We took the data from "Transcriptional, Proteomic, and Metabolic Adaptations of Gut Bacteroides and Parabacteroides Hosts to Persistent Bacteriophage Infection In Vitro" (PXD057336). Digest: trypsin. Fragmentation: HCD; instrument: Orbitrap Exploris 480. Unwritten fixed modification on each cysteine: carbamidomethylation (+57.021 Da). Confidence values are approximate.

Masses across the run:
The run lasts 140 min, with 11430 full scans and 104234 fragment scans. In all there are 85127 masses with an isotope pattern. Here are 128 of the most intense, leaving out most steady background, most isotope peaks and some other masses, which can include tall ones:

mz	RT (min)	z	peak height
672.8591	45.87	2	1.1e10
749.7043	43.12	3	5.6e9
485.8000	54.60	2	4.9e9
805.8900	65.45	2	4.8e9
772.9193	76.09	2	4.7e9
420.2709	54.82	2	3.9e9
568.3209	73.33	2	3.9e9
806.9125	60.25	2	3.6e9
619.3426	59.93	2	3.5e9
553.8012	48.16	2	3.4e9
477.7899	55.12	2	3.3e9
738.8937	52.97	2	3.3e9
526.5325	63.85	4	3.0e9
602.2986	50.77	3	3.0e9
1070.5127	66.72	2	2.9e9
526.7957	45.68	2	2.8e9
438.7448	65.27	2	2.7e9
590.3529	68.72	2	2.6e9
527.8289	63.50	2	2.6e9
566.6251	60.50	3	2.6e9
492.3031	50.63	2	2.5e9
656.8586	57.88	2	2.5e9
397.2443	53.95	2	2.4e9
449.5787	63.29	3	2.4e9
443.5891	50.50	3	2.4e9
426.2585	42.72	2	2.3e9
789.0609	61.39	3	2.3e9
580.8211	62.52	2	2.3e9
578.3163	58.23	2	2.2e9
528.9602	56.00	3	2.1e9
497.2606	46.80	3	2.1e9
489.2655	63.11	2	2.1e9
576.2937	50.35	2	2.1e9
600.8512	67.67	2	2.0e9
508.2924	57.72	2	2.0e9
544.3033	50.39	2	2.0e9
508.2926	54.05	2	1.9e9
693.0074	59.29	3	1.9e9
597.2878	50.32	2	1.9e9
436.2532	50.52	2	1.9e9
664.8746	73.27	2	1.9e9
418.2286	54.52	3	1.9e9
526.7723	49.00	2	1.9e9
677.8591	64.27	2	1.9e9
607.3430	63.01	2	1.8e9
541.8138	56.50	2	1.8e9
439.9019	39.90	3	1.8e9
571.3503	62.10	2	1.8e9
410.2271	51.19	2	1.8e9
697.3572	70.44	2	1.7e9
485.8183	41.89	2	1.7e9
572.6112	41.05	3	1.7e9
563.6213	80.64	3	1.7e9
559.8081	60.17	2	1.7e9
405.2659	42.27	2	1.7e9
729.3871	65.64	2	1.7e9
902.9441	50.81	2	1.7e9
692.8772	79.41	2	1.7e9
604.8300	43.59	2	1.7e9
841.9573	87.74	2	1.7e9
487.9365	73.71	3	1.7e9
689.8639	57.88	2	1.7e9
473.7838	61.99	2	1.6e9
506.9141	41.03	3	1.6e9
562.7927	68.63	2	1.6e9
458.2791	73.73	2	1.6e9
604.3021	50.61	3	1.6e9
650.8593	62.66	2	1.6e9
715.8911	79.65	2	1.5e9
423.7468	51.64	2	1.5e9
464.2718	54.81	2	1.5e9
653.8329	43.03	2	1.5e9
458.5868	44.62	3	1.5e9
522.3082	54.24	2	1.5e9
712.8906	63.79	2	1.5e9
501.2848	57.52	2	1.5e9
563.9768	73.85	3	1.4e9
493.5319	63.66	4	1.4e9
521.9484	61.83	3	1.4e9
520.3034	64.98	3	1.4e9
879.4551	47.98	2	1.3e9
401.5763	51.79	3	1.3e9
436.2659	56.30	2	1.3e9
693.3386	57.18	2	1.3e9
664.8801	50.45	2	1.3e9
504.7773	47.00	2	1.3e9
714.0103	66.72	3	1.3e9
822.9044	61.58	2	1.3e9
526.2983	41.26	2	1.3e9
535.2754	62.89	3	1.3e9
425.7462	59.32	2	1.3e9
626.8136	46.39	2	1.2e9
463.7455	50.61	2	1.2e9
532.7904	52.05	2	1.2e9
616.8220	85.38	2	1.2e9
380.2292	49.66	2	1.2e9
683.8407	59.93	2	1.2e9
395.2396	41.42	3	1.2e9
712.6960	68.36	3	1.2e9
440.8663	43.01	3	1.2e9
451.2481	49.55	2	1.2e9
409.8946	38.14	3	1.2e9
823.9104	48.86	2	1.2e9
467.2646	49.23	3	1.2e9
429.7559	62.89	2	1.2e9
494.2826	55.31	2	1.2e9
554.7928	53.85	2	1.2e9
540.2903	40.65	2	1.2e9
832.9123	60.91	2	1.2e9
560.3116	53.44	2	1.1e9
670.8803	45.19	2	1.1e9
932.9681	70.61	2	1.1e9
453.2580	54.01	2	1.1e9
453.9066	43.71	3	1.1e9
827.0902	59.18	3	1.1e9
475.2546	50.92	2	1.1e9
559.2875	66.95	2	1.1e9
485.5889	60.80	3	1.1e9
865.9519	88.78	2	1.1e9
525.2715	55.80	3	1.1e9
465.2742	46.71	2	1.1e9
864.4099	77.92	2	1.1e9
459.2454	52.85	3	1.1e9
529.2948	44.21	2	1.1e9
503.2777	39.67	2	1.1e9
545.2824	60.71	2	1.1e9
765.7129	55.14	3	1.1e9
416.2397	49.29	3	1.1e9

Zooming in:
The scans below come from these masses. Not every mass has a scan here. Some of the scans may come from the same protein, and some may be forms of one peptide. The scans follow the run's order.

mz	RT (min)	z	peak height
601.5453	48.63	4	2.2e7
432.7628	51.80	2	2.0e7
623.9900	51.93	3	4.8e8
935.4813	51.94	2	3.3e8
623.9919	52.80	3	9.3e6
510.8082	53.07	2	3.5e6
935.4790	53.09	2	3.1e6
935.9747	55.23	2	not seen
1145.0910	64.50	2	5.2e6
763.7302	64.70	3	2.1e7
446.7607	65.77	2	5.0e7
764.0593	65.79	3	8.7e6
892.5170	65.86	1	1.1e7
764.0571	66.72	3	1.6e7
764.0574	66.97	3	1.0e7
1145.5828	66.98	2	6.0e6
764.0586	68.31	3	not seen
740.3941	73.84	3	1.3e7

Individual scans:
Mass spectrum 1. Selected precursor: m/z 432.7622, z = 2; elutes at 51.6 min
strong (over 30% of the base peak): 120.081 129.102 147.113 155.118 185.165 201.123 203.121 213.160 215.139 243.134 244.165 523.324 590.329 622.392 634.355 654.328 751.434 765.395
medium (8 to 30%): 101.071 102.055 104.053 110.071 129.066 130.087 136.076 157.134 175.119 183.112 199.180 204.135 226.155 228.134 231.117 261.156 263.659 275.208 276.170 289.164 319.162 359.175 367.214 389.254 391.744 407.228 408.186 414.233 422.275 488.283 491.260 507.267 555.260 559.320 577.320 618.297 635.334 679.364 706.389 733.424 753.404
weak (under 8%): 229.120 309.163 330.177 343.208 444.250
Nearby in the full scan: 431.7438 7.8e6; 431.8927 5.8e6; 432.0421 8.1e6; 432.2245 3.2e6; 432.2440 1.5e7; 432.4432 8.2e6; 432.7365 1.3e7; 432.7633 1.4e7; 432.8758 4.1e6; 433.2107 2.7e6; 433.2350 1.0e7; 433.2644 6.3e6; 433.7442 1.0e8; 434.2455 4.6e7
Putative peptide: LEVTFKK
Estimated confidence: firm, 99%
From: Cell surface protein (DWX27_23740, A0AAQ0LIL2, Bacteroides intestinalis)
Peaks accounted for: 129.10 [y(1)-18], 622.39 [y(5)], 215.14 [a(2)], 243.13 [b(2)], 751.43 [y(6)], 120.08 [F immonium], 523.32 [y(4)], 147.11 [y(1)], 102.06 [E immonium], 130.09 [y(1)-17], 275.21 [y(2)], 422.28 [y(3)], 733.42 [y(6)-18], 367.21 [y(6)-18^2+]

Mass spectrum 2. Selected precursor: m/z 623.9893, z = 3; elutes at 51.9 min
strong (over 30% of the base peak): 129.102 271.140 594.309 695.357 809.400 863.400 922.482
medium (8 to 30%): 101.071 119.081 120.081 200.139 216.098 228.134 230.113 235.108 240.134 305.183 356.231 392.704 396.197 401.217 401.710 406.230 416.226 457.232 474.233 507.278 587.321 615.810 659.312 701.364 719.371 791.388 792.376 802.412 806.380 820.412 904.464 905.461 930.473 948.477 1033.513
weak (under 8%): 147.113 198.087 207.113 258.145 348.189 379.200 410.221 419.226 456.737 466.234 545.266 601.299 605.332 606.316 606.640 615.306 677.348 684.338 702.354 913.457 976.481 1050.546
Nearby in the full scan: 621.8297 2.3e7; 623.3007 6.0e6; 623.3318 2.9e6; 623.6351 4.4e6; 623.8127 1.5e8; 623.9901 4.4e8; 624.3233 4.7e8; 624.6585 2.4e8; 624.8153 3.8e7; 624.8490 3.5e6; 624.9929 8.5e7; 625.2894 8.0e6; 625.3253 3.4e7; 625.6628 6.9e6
Putative peptide: EKSFLNTQLNTSTTGTK
Estimated confidence: firm, 99%
From: Cell surface protein (DWX27_23740, A0AAQ0LIL2, Bacteroides intestinalis)
Peaks accounted for: 809.40 [y(8)], 922.48 [y(9)], 695.36 [y(7)], 594.31 [y(6)], 129.10 [y(1)-18], 240.13 [b(2)-18], 792.38 [y(8)-17], 401.71 [b(7)-18^2+], 101.07 [Q immonium], 791.39 [y(8)-18], 230.11 [int TQ], 905.46 [y(9)-17], 948.48 [b(8)], 507.28 [y(5)], 587.32 [b(5)-18], 216.10 [int NT], 406.23 [y(4)], 120.08 [F immonium], 228.13 [int LN], 930.47 [b(8)-18], 474.23 [b(4)-18], 904.46 [y(9)-18], 719.37 [b(6)], 820.41 [b(7)], 200.14 [int LN-28], 701.36 [b(6)-18], 305.18 [y(3)], 235.11 [int SF], 1033.51 [y(10)-17], 802.41 [b(7)-18], 396.20 [y(8)-18^2+], 1050.55 [y(10)], 198.09 [int NT-18], 677.35 [y(7)-18], 147.11 [y(1)], 207.11 [int SF-28], 466.23 [b(8)-17^2+], 702.35 [b(6)-17], 605.33 [b(5)], 348.19 [int SFL], 258.15 [b(2)]
Probably mixed in: VGNIGFNEPGSR/2 at m/z 623.81, with 271.14 [b(3)], 416.23 [y(4)], 545.27 [y(5)], 659.31 [y(6)], 806.38 [y(7)], 863.40 [y(8)], 976.48 [y(9)]

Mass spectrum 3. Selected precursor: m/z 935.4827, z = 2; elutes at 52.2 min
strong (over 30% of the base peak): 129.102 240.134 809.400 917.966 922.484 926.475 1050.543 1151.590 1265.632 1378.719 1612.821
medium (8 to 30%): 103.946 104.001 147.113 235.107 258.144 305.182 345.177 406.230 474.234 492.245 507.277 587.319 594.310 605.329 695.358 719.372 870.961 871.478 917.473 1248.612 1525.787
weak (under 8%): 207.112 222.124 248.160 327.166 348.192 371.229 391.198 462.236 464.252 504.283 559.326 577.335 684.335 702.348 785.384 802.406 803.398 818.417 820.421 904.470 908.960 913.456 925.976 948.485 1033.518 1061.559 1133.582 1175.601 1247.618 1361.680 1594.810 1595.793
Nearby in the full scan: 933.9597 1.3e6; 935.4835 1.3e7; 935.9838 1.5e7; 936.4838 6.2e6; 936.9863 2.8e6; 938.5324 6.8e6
The same neutral mass as scan 2, at another charge and at about the same time. The peaks in common include that scan's y(3), y(4), y(5), y(6), y(7), y(8), y(9) and y(10).
Putative peptide: EKSFLNTQLNTSTTGTK
Estimated confidence: firm, 99%
From: Cell surface protein (DWX27_23740, A0AAQ0LIL2, Bacteroides intestinalis)
Peaks accounted for: 926.48 [precursor-18^2+], 1265.63 [y(12)], 240.13 [b(2)-18], 1151.59 [y(11)], 129.10 [y(1)-18], 809.40 [y(8)], 922.48 [y(9)], 1612.82 [y(15)], 1378.72 [y(13)], 1050.54 [y(10)], 1525.79 [y(14)], 258.14 [b(2)], 345.18 [b(3)], 695.36 [y(7)], 305.18 [y(3)], 406.23 [y(4)], 594.31 [y(6)], 605.33 [b(5)], 587.32 [b(5)-18], 507.28 [y(5)], 870.96 [y(16)^2+], 147.11 [y(1)], 492.25 [b(4)], 235.11 [int SF], 1248.61 [y(12)-17], 719.37 [b(6)], 474.23 [b(4)-18], 1033.52 [y(10)-17], 248.16 [y(2)], 1247.62 [y(12)-18], 577.34 [a(5)], 327.17 [b(3)-18], 1061.56 [b(9)], 904.47 [y(9)-18], 948.49 [b(8)], 348.19 [int SFL], 820.42 [b(7)], 702.35 [b(6)-17], 802.41 [b(7)-18], 803.40 [b(7)-17], 1361.68 [y(13)-17], 1595.79 [y(15)-17], 1175.60 [b(10)], 1594.81 [y(15)-18], 464.25 [a(4)], 1133.58 [y(11)-18], 462.24 [int SFLN], 207.11 [int SF-28]

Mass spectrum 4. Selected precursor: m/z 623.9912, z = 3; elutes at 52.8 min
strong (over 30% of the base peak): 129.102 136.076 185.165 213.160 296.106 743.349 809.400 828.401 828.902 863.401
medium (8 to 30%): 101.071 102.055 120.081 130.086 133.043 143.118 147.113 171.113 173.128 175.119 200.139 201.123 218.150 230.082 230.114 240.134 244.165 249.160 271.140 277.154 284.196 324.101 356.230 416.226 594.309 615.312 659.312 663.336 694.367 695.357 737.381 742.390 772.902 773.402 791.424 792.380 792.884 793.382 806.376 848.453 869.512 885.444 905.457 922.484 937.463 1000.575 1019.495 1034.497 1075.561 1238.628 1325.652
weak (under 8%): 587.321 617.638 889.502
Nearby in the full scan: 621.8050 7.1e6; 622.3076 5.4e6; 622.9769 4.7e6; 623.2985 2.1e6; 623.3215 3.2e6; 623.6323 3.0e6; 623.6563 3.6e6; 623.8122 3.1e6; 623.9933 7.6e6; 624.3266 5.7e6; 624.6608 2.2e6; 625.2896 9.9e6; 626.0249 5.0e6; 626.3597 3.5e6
Same neutral mass as scan 3, at another charge. Shared peaks include that scan's y(1), y(6), y(7), y(8) and y(9).
Putative peptide: EKSFLNTQLNTSTTGTK
Estimated confidence: good, 90%
From: Cell surface protein (DWX27_23740, A0AAQ0LIL2, Bacteroides intestinalis)
Peaks accounted for: 129.10 [y(1)-18], 809.40 [y(8)], 147.11 [y(1)], 922.48 [y(9)], 695.36 [y(7)], 594.31 [y(6)], 120.08 [F immonium], 240.13 [b(2)-18], 905.46 [y(9)-17], 101.07 [Q immonium], 792.38 [y(8)-17], 102.06 [a(1)], 130.09 [y(1)-17], 587.32 [b(5)-18]
Probably mixed in: VIAVCSYGETKEEALAK/3 at m/z 623.32, with 213.16 [b(2)], 218.15 [y(2)], 284.20 [b(3)], 889.50 [y(8)], 1075.56 [y(10)], 1238.63 [y(11)], 1325.65 [y(12)]

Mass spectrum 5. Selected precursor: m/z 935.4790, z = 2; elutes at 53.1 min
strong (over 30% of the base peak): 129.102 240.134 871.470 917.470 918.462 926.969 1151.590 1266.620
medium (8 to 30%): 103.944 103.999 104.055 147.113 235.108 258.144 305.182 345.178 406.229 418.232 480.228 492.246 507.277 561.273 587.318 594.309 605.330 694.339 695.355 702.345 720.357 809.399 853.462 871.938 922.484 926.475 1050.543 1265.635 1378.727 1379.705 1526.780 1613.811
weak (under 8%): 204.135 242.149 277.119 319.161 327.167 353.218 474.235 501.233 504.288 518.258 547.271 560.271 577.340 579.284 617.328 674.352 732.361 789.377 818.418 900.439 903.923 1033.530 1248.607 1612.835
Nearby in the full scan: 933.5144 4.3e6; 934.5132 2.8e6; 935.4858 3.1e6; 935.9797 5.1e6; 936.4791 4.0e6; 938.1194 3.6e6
Same neutral mass as scan 2, in a different charge state. The peaks in common include scan 2's y(3), y(4), y(5), y(6), y(7), y(8), y(9) and y(10).
Putative peptide: EKSFLNTQLNTSTTGTK
Estimated confidence: firm, 99%
From: Cell surface protein (DWX27_23740, A0AAQ0LIL2, Bacteroides intestinalis)
Peaks accounted for: 926.97 [precursor-17^2+], 1151.59 [y(11)], 240.13 [b(2)-18], 129.10 [y(1)-18], 926.48 [precursor-18^2+], 809.40 [y(8)], 1265.64 [y(12)], 1050.54 [y(10)], 922.48 [y(9)], 258.14 [b(2)], 345.18 [b(3)], 695.36 [y(7)], 605.33 [b(5)], 587.32 [b(5)-18], 305.18 [y(3)], 147.11 [y(1)], 594.31 [y(6)], 702.35 [b(6)-17], 1378.73 [y(13)], 406.23 [y(4)], 235.11 [int SF], 492.25 [b(4)], 507.28 [y(5)], 474.24 [b(4)-18], 1248.61 [y(12)-17], 327.17 [b(3)-18], 242.15 [int QL]

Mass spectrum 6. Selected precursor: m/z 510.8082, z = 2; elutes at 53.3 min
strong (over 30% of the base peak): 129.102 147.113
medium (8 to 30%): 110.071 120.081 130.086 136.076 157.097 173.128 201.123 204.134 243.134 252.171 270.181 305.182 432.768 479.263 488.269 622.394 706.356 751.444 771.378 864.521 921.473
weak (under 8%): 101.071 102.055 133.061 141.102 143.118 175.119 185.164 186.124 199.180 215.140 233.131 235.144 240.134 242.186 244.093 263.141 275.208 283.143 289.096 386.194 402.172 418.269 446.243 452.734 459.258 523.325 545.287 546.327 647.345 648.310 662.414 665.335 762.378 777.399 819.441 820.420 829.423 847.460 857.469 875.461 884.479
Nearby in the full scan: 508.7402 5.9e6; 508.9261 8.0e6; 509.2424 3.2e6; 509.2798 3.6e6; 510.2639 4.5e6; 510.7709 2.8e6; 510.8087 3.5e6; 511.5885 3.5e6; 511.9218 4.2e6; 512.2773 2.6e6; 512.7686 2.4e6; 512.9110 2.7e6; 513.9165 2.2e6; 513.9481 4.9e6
Against scan 1, the neutral mass is about 156.09 Da heavier. Shared peaks include scan 1's y(1), y(2), y(4), y(5) and y(6).
Putative peptide: GVLEVTFKK
Estimated confidence: firm, 99%
From: Cell surface protein (DWX27_23740, A0AAQ0LIL2, Bacteroides intestinalis)
Peaks accounted for: 129.10 [a(2)], 147.11 [y(1)], 120.08 [F immonium], 864.52 [y(7)], 157.10 [b(2)], 130.09 [y(1)-17], 751.44 [y(6)], 622.39 [y(5)], 252.17 [b(3)-18], 270.18 [b(3)], 432.77 [y(7)^2+], 243.13 [int LE], 173.13 [int VT-28], 201.12 [int VT], 523.33 [y(4)], 242.19 [a(3)], 215.14 [int LE-28], 275.21 [y(2)], 857.47 [b(8)-17], 102.06 [E immonium]

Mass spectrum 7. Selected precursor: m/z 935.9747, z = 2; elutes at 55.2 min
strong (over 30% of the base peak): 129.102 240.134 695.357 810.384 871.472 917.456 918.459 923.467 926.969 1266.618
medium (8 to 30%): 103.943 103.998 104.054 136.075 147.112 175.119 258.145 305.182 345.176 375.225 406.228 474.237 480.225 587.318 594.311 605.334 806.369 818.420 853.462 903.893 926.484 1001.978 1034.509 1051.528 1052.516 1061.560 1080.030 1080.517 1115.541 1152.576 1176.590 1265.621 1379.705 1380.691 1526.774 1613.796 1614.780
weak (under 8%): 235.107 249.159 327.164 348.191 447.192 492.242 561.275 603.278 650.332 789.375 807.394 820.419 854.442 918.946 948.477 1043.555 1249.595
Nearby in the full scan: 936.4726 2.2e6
Against scan 4, the neutral mass is about 0.98 Da heavier. Shared peaks include scan 4's y(1), y(6) and y(7). Moved by the same mass: scan 4's y(8) to 810.38, y(9) to 923.47.
Putative peptide: EKSFLNTQLN(+0.98)TSTTGTK
Estimated confidence: firm, 99%
From: Cell surface protein (DWX27_23740, A0AAQ0LIL2, Bacteroides intestinalis)
Peaks accounted for: 926.97 [precursor-18^2+], 810.38 [y(8)], 695.36 [y(7)], 1266.62 [y(12)], 129.10 [y(1)-18], 240.13 [b(2)-18], 923.47 [y(9)], 1152.58 [y(11)], 1379.71 [y(13)], 1613.80 [y(15)], 1051.53 [y(10)], 1526.77 [y(14)], 345.18 [b(3)], 147.11 [y(1)], 1176.59 [b(10)], 594.31 [y(6)], 258.15 [b(2)], 305.18 [y(3)], 1061.56 [b(9)], 605.33 [b(5)], 406.23 [y(4)], 474.24 [b(4)-18], 1034.51 [y(10)-17], 587.32 [b(5)-18], 235.11 [int SF], 807.39 [y(15)^2+], 348.19 [int SFL], 492.24 [b(4)], 1249.60 [y(12)-17], 1043.56 [b(9)-18], 948.48 [b(8)], 327.16 [b(3)-18], 820.42 [b(7)]

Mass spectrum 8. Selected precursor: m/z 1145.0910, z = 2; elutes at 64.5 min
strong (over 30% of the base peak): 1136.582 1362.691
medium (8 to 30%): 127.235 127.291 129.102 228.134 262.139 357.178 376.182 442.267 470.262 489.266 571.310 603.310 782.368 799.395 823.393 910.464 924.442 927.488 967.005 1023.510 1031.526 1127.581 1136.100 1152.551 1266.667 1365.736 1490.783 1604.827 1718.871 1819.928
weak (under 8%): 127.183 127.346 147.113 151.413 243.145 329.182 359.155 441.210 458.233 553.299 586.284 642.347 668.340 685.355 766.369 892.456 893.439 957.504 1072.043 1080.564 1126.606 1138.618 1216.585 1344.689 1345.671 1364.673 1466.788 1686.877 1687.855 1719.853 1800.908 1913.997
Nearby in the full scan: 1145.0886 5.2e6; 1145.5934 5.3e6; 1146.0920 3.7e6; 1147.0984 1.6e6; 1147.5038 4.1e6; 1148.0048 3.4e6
Putative peptide: AGVEITNNKPIEVTGYNINDK
Estimated confidence: firm, 99%
From: Cell surface protein (DWX27_23740, A0AAQ0LIL2, Bacteroides intestinalis)
Peaks accounted for: 1362.69 [y(12)], 1136.58 [precursor-17^2+], 376.18 [y(3)], 357.18 [b(4)], 924.44 [y(8)], 910.46 [y(16)^2+], 927.49 [b(9)], 823.39 [y(7)], 603.31 [y(5)], 1023.51 [y(9)], 1365.74 [b(13)], 967.01 [y(17)^2+], 1819.93 [y(16)], 1490.78 [y(13)], 1152.55 [y(10)], 489.27 [y(4)], 782.37 [b(8)-17], 571.31 [b(6)], 1266.67 [b(12)], 470.26 [b(5)], 1718.87 [y(15)], 228.13 [b(3)], 1031.53 [y(18)^2+], 799.40 [b(8)], 442.27 [a(5)], 262.14 [y(2)], 129.10 [y(1)-18], 1604.83 [y(14)], 458.23 [int TNNK], 1686.88 [b(16)], 1466.79 [b(14)], 1072.04 [b(20)^2+], 766.37 [y(6)], 147.11 [y(1)], 1345.67 [y(12)-17], 1914.00 [b(18)], 685.36 [b(7)], 329.18 [a(4)], 1800.91 [b(17)], 553.30 [b(6)-18], 957.50 [b(18)^2+], 359.16 [y(3)-17], 1344.69 [y(12)-18], 243.15 [int NK], 586.28 [y(5)-17]

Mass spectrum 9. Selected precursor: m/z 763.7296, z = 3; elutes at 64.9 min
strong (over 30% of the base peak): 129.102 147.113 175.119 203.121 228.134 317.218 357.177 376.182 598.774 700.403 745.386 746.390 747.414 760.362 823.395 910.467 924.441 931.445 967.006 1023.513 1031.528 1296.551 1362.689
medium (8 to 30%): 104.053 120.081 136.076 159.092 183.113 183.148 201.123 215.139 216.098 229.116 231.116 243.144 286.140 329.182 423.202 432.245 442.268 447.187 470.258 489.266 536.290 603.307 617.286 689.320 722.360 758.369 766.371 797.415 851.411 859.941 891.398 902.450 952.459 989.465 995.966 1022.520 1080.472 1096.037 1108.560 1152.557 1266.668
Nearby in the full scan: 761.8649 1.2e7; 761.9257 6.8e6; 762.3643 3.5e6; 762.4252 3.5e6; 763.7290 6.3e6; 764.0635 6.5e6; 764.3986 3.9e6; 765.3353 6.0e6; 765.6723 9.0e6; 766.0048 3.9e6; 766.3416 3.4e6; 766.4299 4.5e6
The same neutral mass as scan 8, in a different charge state and at about the same time. Recurring here: that scan's y(7), y(8), y(9), y(10), y(12), y(16)^2+, y(17)^2+ and y(18)^2+.
Putative peptide: AGVEITNNKPIEVTGYNINDK
Estimated confidence: firm, 99%
From: Cell surface protein (DWX27_23740, A0AAQ0LIL2, Bacteroides intestinalis)
Peaks accounted for: 1362.69 [y(12)], 910.47 [y(16)^2+], 924.44 [y(8)], 357.18 [b(4)], 823.40 [y(7)], 129.10 [y(1)-18], 228.13 [b(3)], 1031.53 [y(18)^2+], 967.01 [y(17)^2+], 1023.51 [y(9)], 376.18 [y(3)], 147.11 [y(1)], 1152.56 [y(10)], 603.31 [y(5)], 229.12 [int VE], 136.08 [Y immonium], 766.37 [y(6)], 329.18 [a(4)], 859.94 [y(15)^2+], 243.14 [int NK], 201.12 [int VT], 1022.52 [y(18)-18^2+], 183.11 [int VT-18], 286.14 [int GVE], 442.27 [a(5)], 489.27 [y(4)], 216.10 [int TN], 215.14 [int IT], 1266.67 [b(12)], 470.26 [b(5)]

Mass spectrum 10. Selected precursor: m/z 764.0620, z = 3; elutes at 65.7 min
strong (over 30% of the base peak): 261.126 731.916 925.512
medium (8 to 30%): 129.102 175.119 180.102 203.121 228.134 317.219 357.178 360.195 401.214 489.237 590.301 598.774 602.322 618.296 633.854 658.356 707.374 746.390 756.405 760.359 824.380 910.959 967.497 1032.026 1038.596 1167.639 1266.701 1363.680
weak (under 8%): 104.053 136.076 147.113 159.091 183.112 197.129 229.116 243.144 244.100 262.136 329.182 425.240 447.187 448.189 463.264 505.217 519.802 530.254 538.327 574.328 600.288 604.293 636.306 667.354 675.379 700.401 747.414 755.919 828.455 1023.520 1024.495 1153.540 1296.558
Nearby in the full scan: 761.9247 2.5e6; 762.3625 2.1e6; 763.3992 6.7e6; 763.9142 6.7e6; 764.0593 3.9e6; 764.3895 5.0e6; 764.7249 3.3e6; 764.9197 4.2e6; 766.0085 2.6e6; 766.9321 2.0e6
Against scan 8, this peptide measures about 1.00 Da heavier. Shared peaks include scan 8's b(3), b(4), y(1) and y(2). Shifted by that mass: scan 8's y(5) to 604.29, y(7) to 824.38, y(9) to 1024.50, y(10) to 1153.54, y(12) to 1363.68.
Putative peptide: AGVEITNNKPIEVTGYN(+0.98)INDK
Estimated confidence: tentative, 50%
Lower-ranked matches: AGVEITNNKPIEVTGYNIN(+0.98)DK - tentative, 45%
From: Cell surface protein (DWX27_23740, A0AAQ0LIL2, Bacteroides intestinalis)
Peaks accounted for under the best match: 746.39 [y(13)^2+], 1363.68 [y(12)], 129.10 [y(1)-18], 357.18 [b(4)], 910.96 [y(16)^2+], 228.13 [b(3)], 824.38 [y(7)], 967.50 [y(17)^2+], 1032.03 [y(18)^2+], 1024.50 [y(9)], 147.11 [y(1)], 262.14 [y(2)], 1023.52 [y(18)-17^2+], 136.08 [Y immonium], 1153.54 [y(10)], 329.18 [a(4)], 604.29 [y(5)]

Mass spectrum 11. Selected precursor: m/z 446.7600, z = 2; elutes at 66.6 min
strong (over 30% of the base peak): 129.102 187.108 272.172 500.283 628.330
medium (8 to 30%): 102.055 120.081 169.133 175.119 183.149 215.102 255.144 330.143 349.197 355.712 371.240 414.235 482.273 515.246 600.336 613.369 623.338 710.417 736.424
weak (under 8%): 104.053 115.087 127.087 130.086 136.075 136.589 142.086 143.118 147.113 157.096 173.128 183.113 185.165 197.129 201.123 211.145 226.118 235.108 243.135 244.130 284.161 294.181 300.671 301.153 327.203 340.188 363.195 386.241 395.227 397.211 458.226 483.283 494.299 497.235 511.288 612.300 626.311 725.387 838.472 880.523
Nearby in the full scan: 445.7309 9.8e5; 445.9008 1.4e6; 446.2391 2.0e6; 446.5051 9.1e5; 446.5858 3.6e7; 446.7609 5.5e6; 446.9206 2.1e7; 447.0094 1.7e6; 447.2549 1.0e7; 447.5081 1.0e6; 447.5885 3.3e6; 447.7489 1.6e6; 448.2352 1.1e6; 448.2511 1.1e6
Relative to scan 6, the neutral mass is about 128.10 Da lighter. The peaks in common include that scan's b(2) and y(1). Moved by the same mass: scan 6's y(4) to 395.23 (y(3) here), y(5) to 494.30 (y(4) here), y(6) to 623.34 (y(5) here), y(7) to 736.42 (y(6) here).
Putative peptide: GVLEVTFK
Estimated confidence: good, 90%
From: Cell surface protein (DWX27_23740, A0AAQ0LIL2, Bacteroides intestinalis)
Peaks accounted for: 129.10 [a(2)], 736.42 [y(6)], 120.08 [F immonium], 102.06 [E immonium], 623.34 [y(5)], 147.11 [y(1)], 494.30 [y(4)], 157.10 [b(2)], 294.18 [y(2)], 130.09 [y(1)-17], 395.23 [y(3)]
Probably mixed in: DVDKGLPIEVPR/3 at m/z 446.58, with 175.12 [y(1)], 215.10 [b(2)], 272.17 [y(2)], 371.24 [y(3)], 458.23 [b(4)], 500.28 [y(4)], 515.25 [b(5)], 613.37 [y(5)], 628.33 [b(6)], 710.42 [y(6)], 725.39 [b(7)], 838.47 [b(8)], 880.52 [y(8)]

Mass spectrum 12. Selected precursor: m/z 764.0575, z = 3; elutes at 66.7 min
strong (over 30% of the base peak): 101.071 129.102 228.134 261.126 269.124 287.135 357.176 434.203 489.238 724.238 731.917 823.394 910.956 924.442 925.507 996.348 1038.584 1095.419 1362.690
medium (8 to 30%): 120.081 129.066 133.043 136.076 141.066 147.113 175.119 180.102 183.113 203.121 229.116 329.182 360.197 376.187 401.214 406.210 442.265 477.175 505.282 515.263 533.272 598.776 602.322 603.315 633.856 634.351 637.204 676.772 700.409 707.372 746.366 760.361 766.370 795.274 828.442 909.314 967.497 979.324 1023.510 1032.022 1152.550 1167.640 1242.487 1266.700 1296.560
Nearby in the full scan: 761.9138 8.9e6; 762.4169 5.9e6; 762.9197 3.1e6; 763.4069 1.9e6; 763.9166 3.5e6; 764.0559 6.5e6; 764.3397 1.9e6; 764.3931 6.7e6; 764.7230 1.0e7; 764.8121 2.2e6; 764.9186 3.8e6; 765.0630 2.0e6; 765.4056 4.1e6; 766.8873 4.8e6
Compared with scan 8, the neutral mass is about 0.98 Da heavier. Shared peaks include that scan's y(1), y(5), y(6), y(7), y(8), y(9), y(10) and y(12). Moved by the same mass, divided by the ion's charge: that scan's y(16)^2+ to 910.96, y(17)^2+ to 967.50, y(18)^2+ to 1032.02.
Putative peptide: AGVEITN(+0.98)NKPIEVTGYNINDK
Estimated confidence: tentative, 55%
Lower-ranked matches: AGVEITNN(+0.98)KPIEVTGYNINDK - tentative, 40%
From: Cell surface protein (DWX27_23740, A0AAQ0LIL2, Bacteroides intestinalis)
Peaks accounted for under the best match: 1362.69 [y(12)], 101.07 [a(2)], 924.44 [y(8)], 910.96 [y(16)^2+], 357.18 [b(4)], 129.10 [y(1)-18], 823.39 [y(7)], 228.13 [b(3)], 967.50 [y(17)^2+], 1032.02 [y(18)^2+], 1023.51 [y(9)], 603.32 [y(5)], 1152.55 [y(10)], 329.18 [a(4)], 147.11 [y(1)], 766.37 [y(6)], 129.07 [b(2)], 136.08 [Y immonium]

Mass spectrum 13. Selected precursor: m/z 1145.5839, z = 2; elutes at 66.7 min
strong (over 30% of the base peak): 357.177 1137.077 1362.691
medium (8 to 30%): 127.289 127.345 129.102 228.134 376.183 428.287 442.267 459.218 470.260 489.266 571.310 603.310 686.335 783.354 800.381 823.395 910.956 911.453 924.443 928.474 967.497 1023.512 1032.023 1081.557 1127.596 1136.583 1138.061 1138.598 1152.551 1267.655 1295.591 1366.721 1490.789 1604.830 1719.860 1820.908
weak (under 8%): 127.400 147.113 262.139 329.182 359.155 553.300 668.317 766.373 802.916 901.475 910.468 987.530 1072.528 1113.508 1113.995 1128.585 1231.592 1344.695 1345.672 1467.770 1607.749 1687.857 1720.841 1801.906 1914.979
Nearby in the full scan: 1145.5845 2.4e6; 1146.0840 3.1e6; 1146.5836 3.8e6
Against scan 8, this peptide measures about 0.99 Da heavier. Shared peaks include that scan's y(6), y(7), y(8), y(9), y(10), y(12), y(13) and y(14). Shifted by that mass: that scan's b(7) to 686.34, b(8) to 800.38, b(9) to 928.47, b(12) to 1267.66, b(13) to 1366.72.
Putative peptide: AGVEITN(+0.98)NKPIEVTGYNINDK
Estimated confidence: firm, 99%
From: Cell surface protein (DWX27_23740, A0AAQ0LIL2, Bacteroides intestinalis)
Peaks accounted for: 1362.69 [y(12)], 1137.08 [precursor-17^2+], 357.18 [b(4)], 924.44 [y(8)], 376.18 [y(3)], 1136.58 [precursor-18^2+], 928.47 [b(9)], 911.45 [b(9)-17], 823.40 [y(7)], 1604.83 [y(14)], 1023.51 [y(9)], 603.31 [y(5)], 686.34 [b(7)], 1820.91 [y(16)], 1366.72 [b(13)], 470.26 [b(5)], 967.50 [y(17)^2+], 1152.55 [y(10)], 910.96 [y(16)^2+], 1490.79 [y(13)], 228.13 [b(3)], 442.27 [a(5)], 1719.86 [y(15)], 1081.56 [y(19)^2+], 129.10 [y(1)-18], 489.27 [y(4)], 571.31 [b(6)], 1032.02 [y(18)^2+], 459.22 [int TN(+0.98)NK], 1267.66 [b(12)], 800.38 [b(8)], 783.35 [b(8)-17], 1467.77 [b(14)], 262.14 [y(2)], 1687.86 [b(16)], 147.11 [y(1)], 1072.53 [b(20)^2+], 1345.67 [y(12)-17], 766.37 [y(6)], 802.92 [y(14)^2+], 910.47 [b(9)-18], 329.18 [a(4)], 553.30 [b(6)-18], 1801.91 [b(17)], 1914.98 [b(18)], 359.16 [y(3)-17]

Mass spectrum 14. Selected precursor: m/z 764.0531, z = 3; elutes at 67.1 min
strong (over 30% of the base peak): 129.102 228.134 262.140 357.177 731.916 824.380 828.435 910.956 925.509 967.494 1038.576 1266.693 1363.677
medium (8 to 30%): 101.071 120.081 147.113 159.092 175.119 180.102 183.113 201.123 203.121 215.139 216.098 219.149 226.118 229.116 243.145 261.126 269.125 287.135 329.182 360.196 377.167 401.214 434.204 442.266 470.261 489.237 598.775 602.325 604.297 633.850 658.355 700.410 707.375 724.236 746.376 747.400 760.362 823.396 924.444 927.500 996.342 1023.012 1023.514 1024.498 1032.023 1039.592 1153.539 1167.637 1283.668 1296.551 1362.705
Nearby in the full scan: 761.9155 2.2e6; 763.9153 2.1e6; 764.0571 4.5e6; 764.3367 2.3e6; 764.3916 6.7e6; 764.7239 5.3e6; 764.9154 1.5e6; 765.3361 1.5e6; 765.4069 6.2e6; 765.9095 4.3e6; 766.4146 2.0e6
The same neutral mass as scan 13, in a different charge state and at about the same time. A modification may sit on another residue here, which would move the fragments between the two sites. The peaks in common include that scan's b(3), b(4), b(5), y(1), y(2), y(16)^2+, y(17)^2+ and y(18)^2+.
Putative peptide: AGVEITNNKPIEVTGYNIN(+0.98)DK
Estimated confidence: firm, 98%
From: Cell surface protein (DWX27_23740, A0AAQ0LIL2, Bacteroides intestinalis)
Peaks accounted for: 357.18 [b(4)], 1363.68 [y(12)], 910.96 [y(16)^2+], 262.14 [y(2)], 228.13 [b(3)], 129.10 [y(1)-18], 967.49 [y(17)^2+], 824.38 [y(7)], 1032.02 [y(18)^2+], 377.17 [y(3)], 1024.50 [y(9)], 101.07 [a(2)], 147.11 [y(1)], 1023.51 [y(18)-17^2+], 1153.54 [y(10)], 329.18 [a(4)], 927.50 [b(9)], 470.26 [b(5)], 442.27 [a(5)], 604.30 [y(5)], 1023.01 [y(18)-18^2+]

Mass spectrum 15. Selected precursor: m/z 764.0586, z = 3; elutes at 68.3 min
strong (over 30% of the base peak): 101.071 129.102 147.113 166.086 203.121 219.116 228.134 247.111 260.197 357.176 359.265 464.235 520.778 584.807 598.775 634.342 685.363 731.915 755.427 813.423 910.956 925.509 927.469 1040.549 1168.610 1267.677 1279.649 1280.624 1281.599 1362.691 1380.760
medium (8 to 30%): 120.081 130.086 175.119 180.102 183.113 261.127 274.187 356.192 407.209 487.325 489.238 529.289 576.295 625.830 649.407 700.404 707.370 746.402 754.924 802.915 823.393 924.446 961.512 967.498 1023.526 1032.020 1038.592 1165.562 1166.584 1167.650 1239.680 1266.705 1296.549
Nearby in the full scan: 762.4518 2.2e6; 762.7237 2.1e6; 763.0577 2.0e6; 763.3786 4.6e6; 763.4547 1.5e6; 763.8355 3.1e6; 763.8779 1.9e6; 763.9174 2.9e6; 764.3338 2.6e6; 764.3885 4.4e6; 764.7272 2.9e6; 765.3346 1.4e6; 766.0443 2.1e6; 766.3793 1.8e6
The same neutral mass as scan 13, at another charge, but 2 min later. Shared peaks include that scan's y(7), y(8), y(9), y(12), y(14)^2+, y(16)^2+, y(17)^2+ and y(18)^2+.
Putative peptide: AGVEITN(+0.98)NKPIEVTGYNINDK
Estimated confidence: fair, 80%
Lower-ranked matches: AGVEITNN(+0.98)KPIEVTGYNINDK - speculative, 10%
From: Cell surface protein (DWX27_23740, A0AAQ0LIL2, Bacteroides intestinalis)
Peaks accounted for under the best match: 1267.68 [b(12)], 147.11 [y(1)], 129.10 [y(1)-18], 634.34 [b(12)^2+], 910.96 [y(16)^2+], 228.13 [b(3)], 1362.69 [y(12)], 101.07 [a(2)], 357.18 [b(4)], 1023.53 [y(9)], 130.09 [y(1)-17], 924.45 [y(8)], 967.50 [y(17)^2+], 823.39 [y(7)], 802.92 [y(14)^2+], 1032.02 [y(18)^2+]

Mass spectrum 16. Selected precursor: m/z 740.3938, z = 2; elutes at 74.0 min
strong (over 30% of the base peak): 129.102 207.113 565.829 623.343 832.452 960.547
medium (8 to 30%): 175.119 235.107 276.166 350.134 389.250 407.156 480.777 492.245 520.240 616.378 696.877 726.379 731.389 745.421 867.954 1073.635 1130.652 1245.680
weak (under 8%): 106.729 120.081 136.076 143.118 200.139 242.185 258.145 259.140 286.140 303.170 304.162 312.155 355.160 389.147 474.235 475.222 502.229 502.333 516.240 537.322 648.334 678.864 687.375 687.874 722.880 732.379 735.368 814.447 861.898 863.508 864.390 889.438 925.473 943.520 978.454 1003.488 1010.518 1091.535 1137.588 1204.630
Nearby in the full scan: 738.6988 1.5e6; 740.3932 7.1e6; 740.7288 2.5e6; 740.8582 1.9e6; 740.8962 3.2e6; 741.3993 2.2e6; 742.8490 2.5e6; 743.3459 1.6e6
Putative peptide: SFDGLKSENIITR
Estimated confidence: firm, 99%
From: Cell surface protein (DWX27_23740, A0AAQ0LIL2, Bacteroides intestinalis)
Peaks accounted for: 832.45 [y(7)], 960.55 [y(8)], 565.83 [y(10)^2+], 207.11 [a(2)], 623.34 [y(11)^2+], 407.16 [b(4)], 731.39 [precursor-18^2+], 492.25 [a(5)], 480.78 [y(8)^2+], 1245.68 [y(11)], 235.11 [b(2)], 745.42 [y(6)], 1130.65 [y(10)], 175.12 [y(1)], 616.38 [y(5)], 520.24 [b(5)], 389.25 [y(3)], 276.17 [y(2)], 350.13 [b(3)], 696.88 [y(12)^2+], 1073.64 [y(9)], 687.87 [y(12)-18^2+], 502.23 [b(5)-18], 120.08 [F immonium], 1091.54 [b(10)], 735.37 [b(7)], 389.15 [b(4)-18], 259.14 [y(2)-17], 286.14 [int DGL], 502.33 [y(4)], 537.32 [y(9)^2+], 943.52 [y(8)-17], 242.19 [int LK], 1204.63 [b(11)], 978.45 [b(9)], 814.45 [y(7)-18], 648.33 [b(6)]

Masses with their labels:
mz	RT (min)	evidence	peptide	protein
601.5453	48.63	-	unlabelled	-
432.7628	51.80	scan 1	LEVTFKK	Cell surface protein (A0AAQ0LIL2)
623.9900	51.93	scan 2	EKSFLNTQLNTSTTGTK	Cell surface protein (A0AAQ0LIL2)
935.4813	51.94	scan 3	EKSFLNTQLNTSTTGTK	Cell surface protein (A0AAQ0LIL2)
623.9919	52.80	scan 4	EKSFLNTQLNTSTTGTK	Cell surface protein (A0AAQ0LIL2)
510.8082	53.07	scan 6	GVLEVTFKK	Cell surface protein (A0AAQ0LIL2)
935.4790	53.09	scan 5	EKSFLNTQLNTSTTGTK	Cell surface protein (A0AAQ0LIL2)
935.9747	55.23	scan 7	EKSFLNTQLN(+0.98)TSTTGTK	Cell surface protein (A0AAQ0LIL2)
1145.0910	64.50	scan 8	AGVEITNNKPIEVTGYNINDK	Cell surface protein (A0AAQ0LIL2)
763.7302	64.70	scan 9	AGVEITNNKPIEVTGYNINDK	Cell surface protein (A0AAQ0LIL2)
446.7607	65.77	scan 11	GVLEVTFK	Cell surface protein (A0AAQ0LIL2)
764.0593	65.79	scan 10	AGVEITNNKPIEVTGYN(+0.98)INDK (site uncertain)	Cell surface protein (A0AAQ0LIL2)
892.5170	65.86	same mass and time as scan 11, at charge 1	GVLEVTFK	Cell surface protein (A0AAQ0LIL2)
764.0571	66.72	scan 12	AGVEITN(+0.98)NKPIEVTGYNINDK (site uncertain)	Cell surface protein (A0AAQ0LIL2)
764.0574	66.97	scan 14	AGVEITNNKPIEVTGYNIN(+0.98)DK	Cell surface protein (A0AAQ0LIL2)
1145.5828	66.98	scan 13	AGVEITN(+0.98)NKPIEVTGYNINDK	Cell surface protein (A0AAQ0LIL2)
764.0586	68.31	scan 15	AGVEITN(+0.98)NKPIEVTGYNINDK (site uncertain)	Cell surface protein (A0AAQ0LIL2)
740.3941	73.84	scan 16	SFDGLKSENIITR	Cell surface protein (A0AAQ0LIL2)

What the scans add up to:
- Scans 1, 2, 3, 4, 5, 6, 7, 8, 9, 10, 11, 12, 13, 14, 15 and 16: 6 peptides of Cell surface protein (DWX27_23740, A0AAQ0LIL2, Bacteroides intestinalis). These scans cover residues 251-310 of its 1050 residues.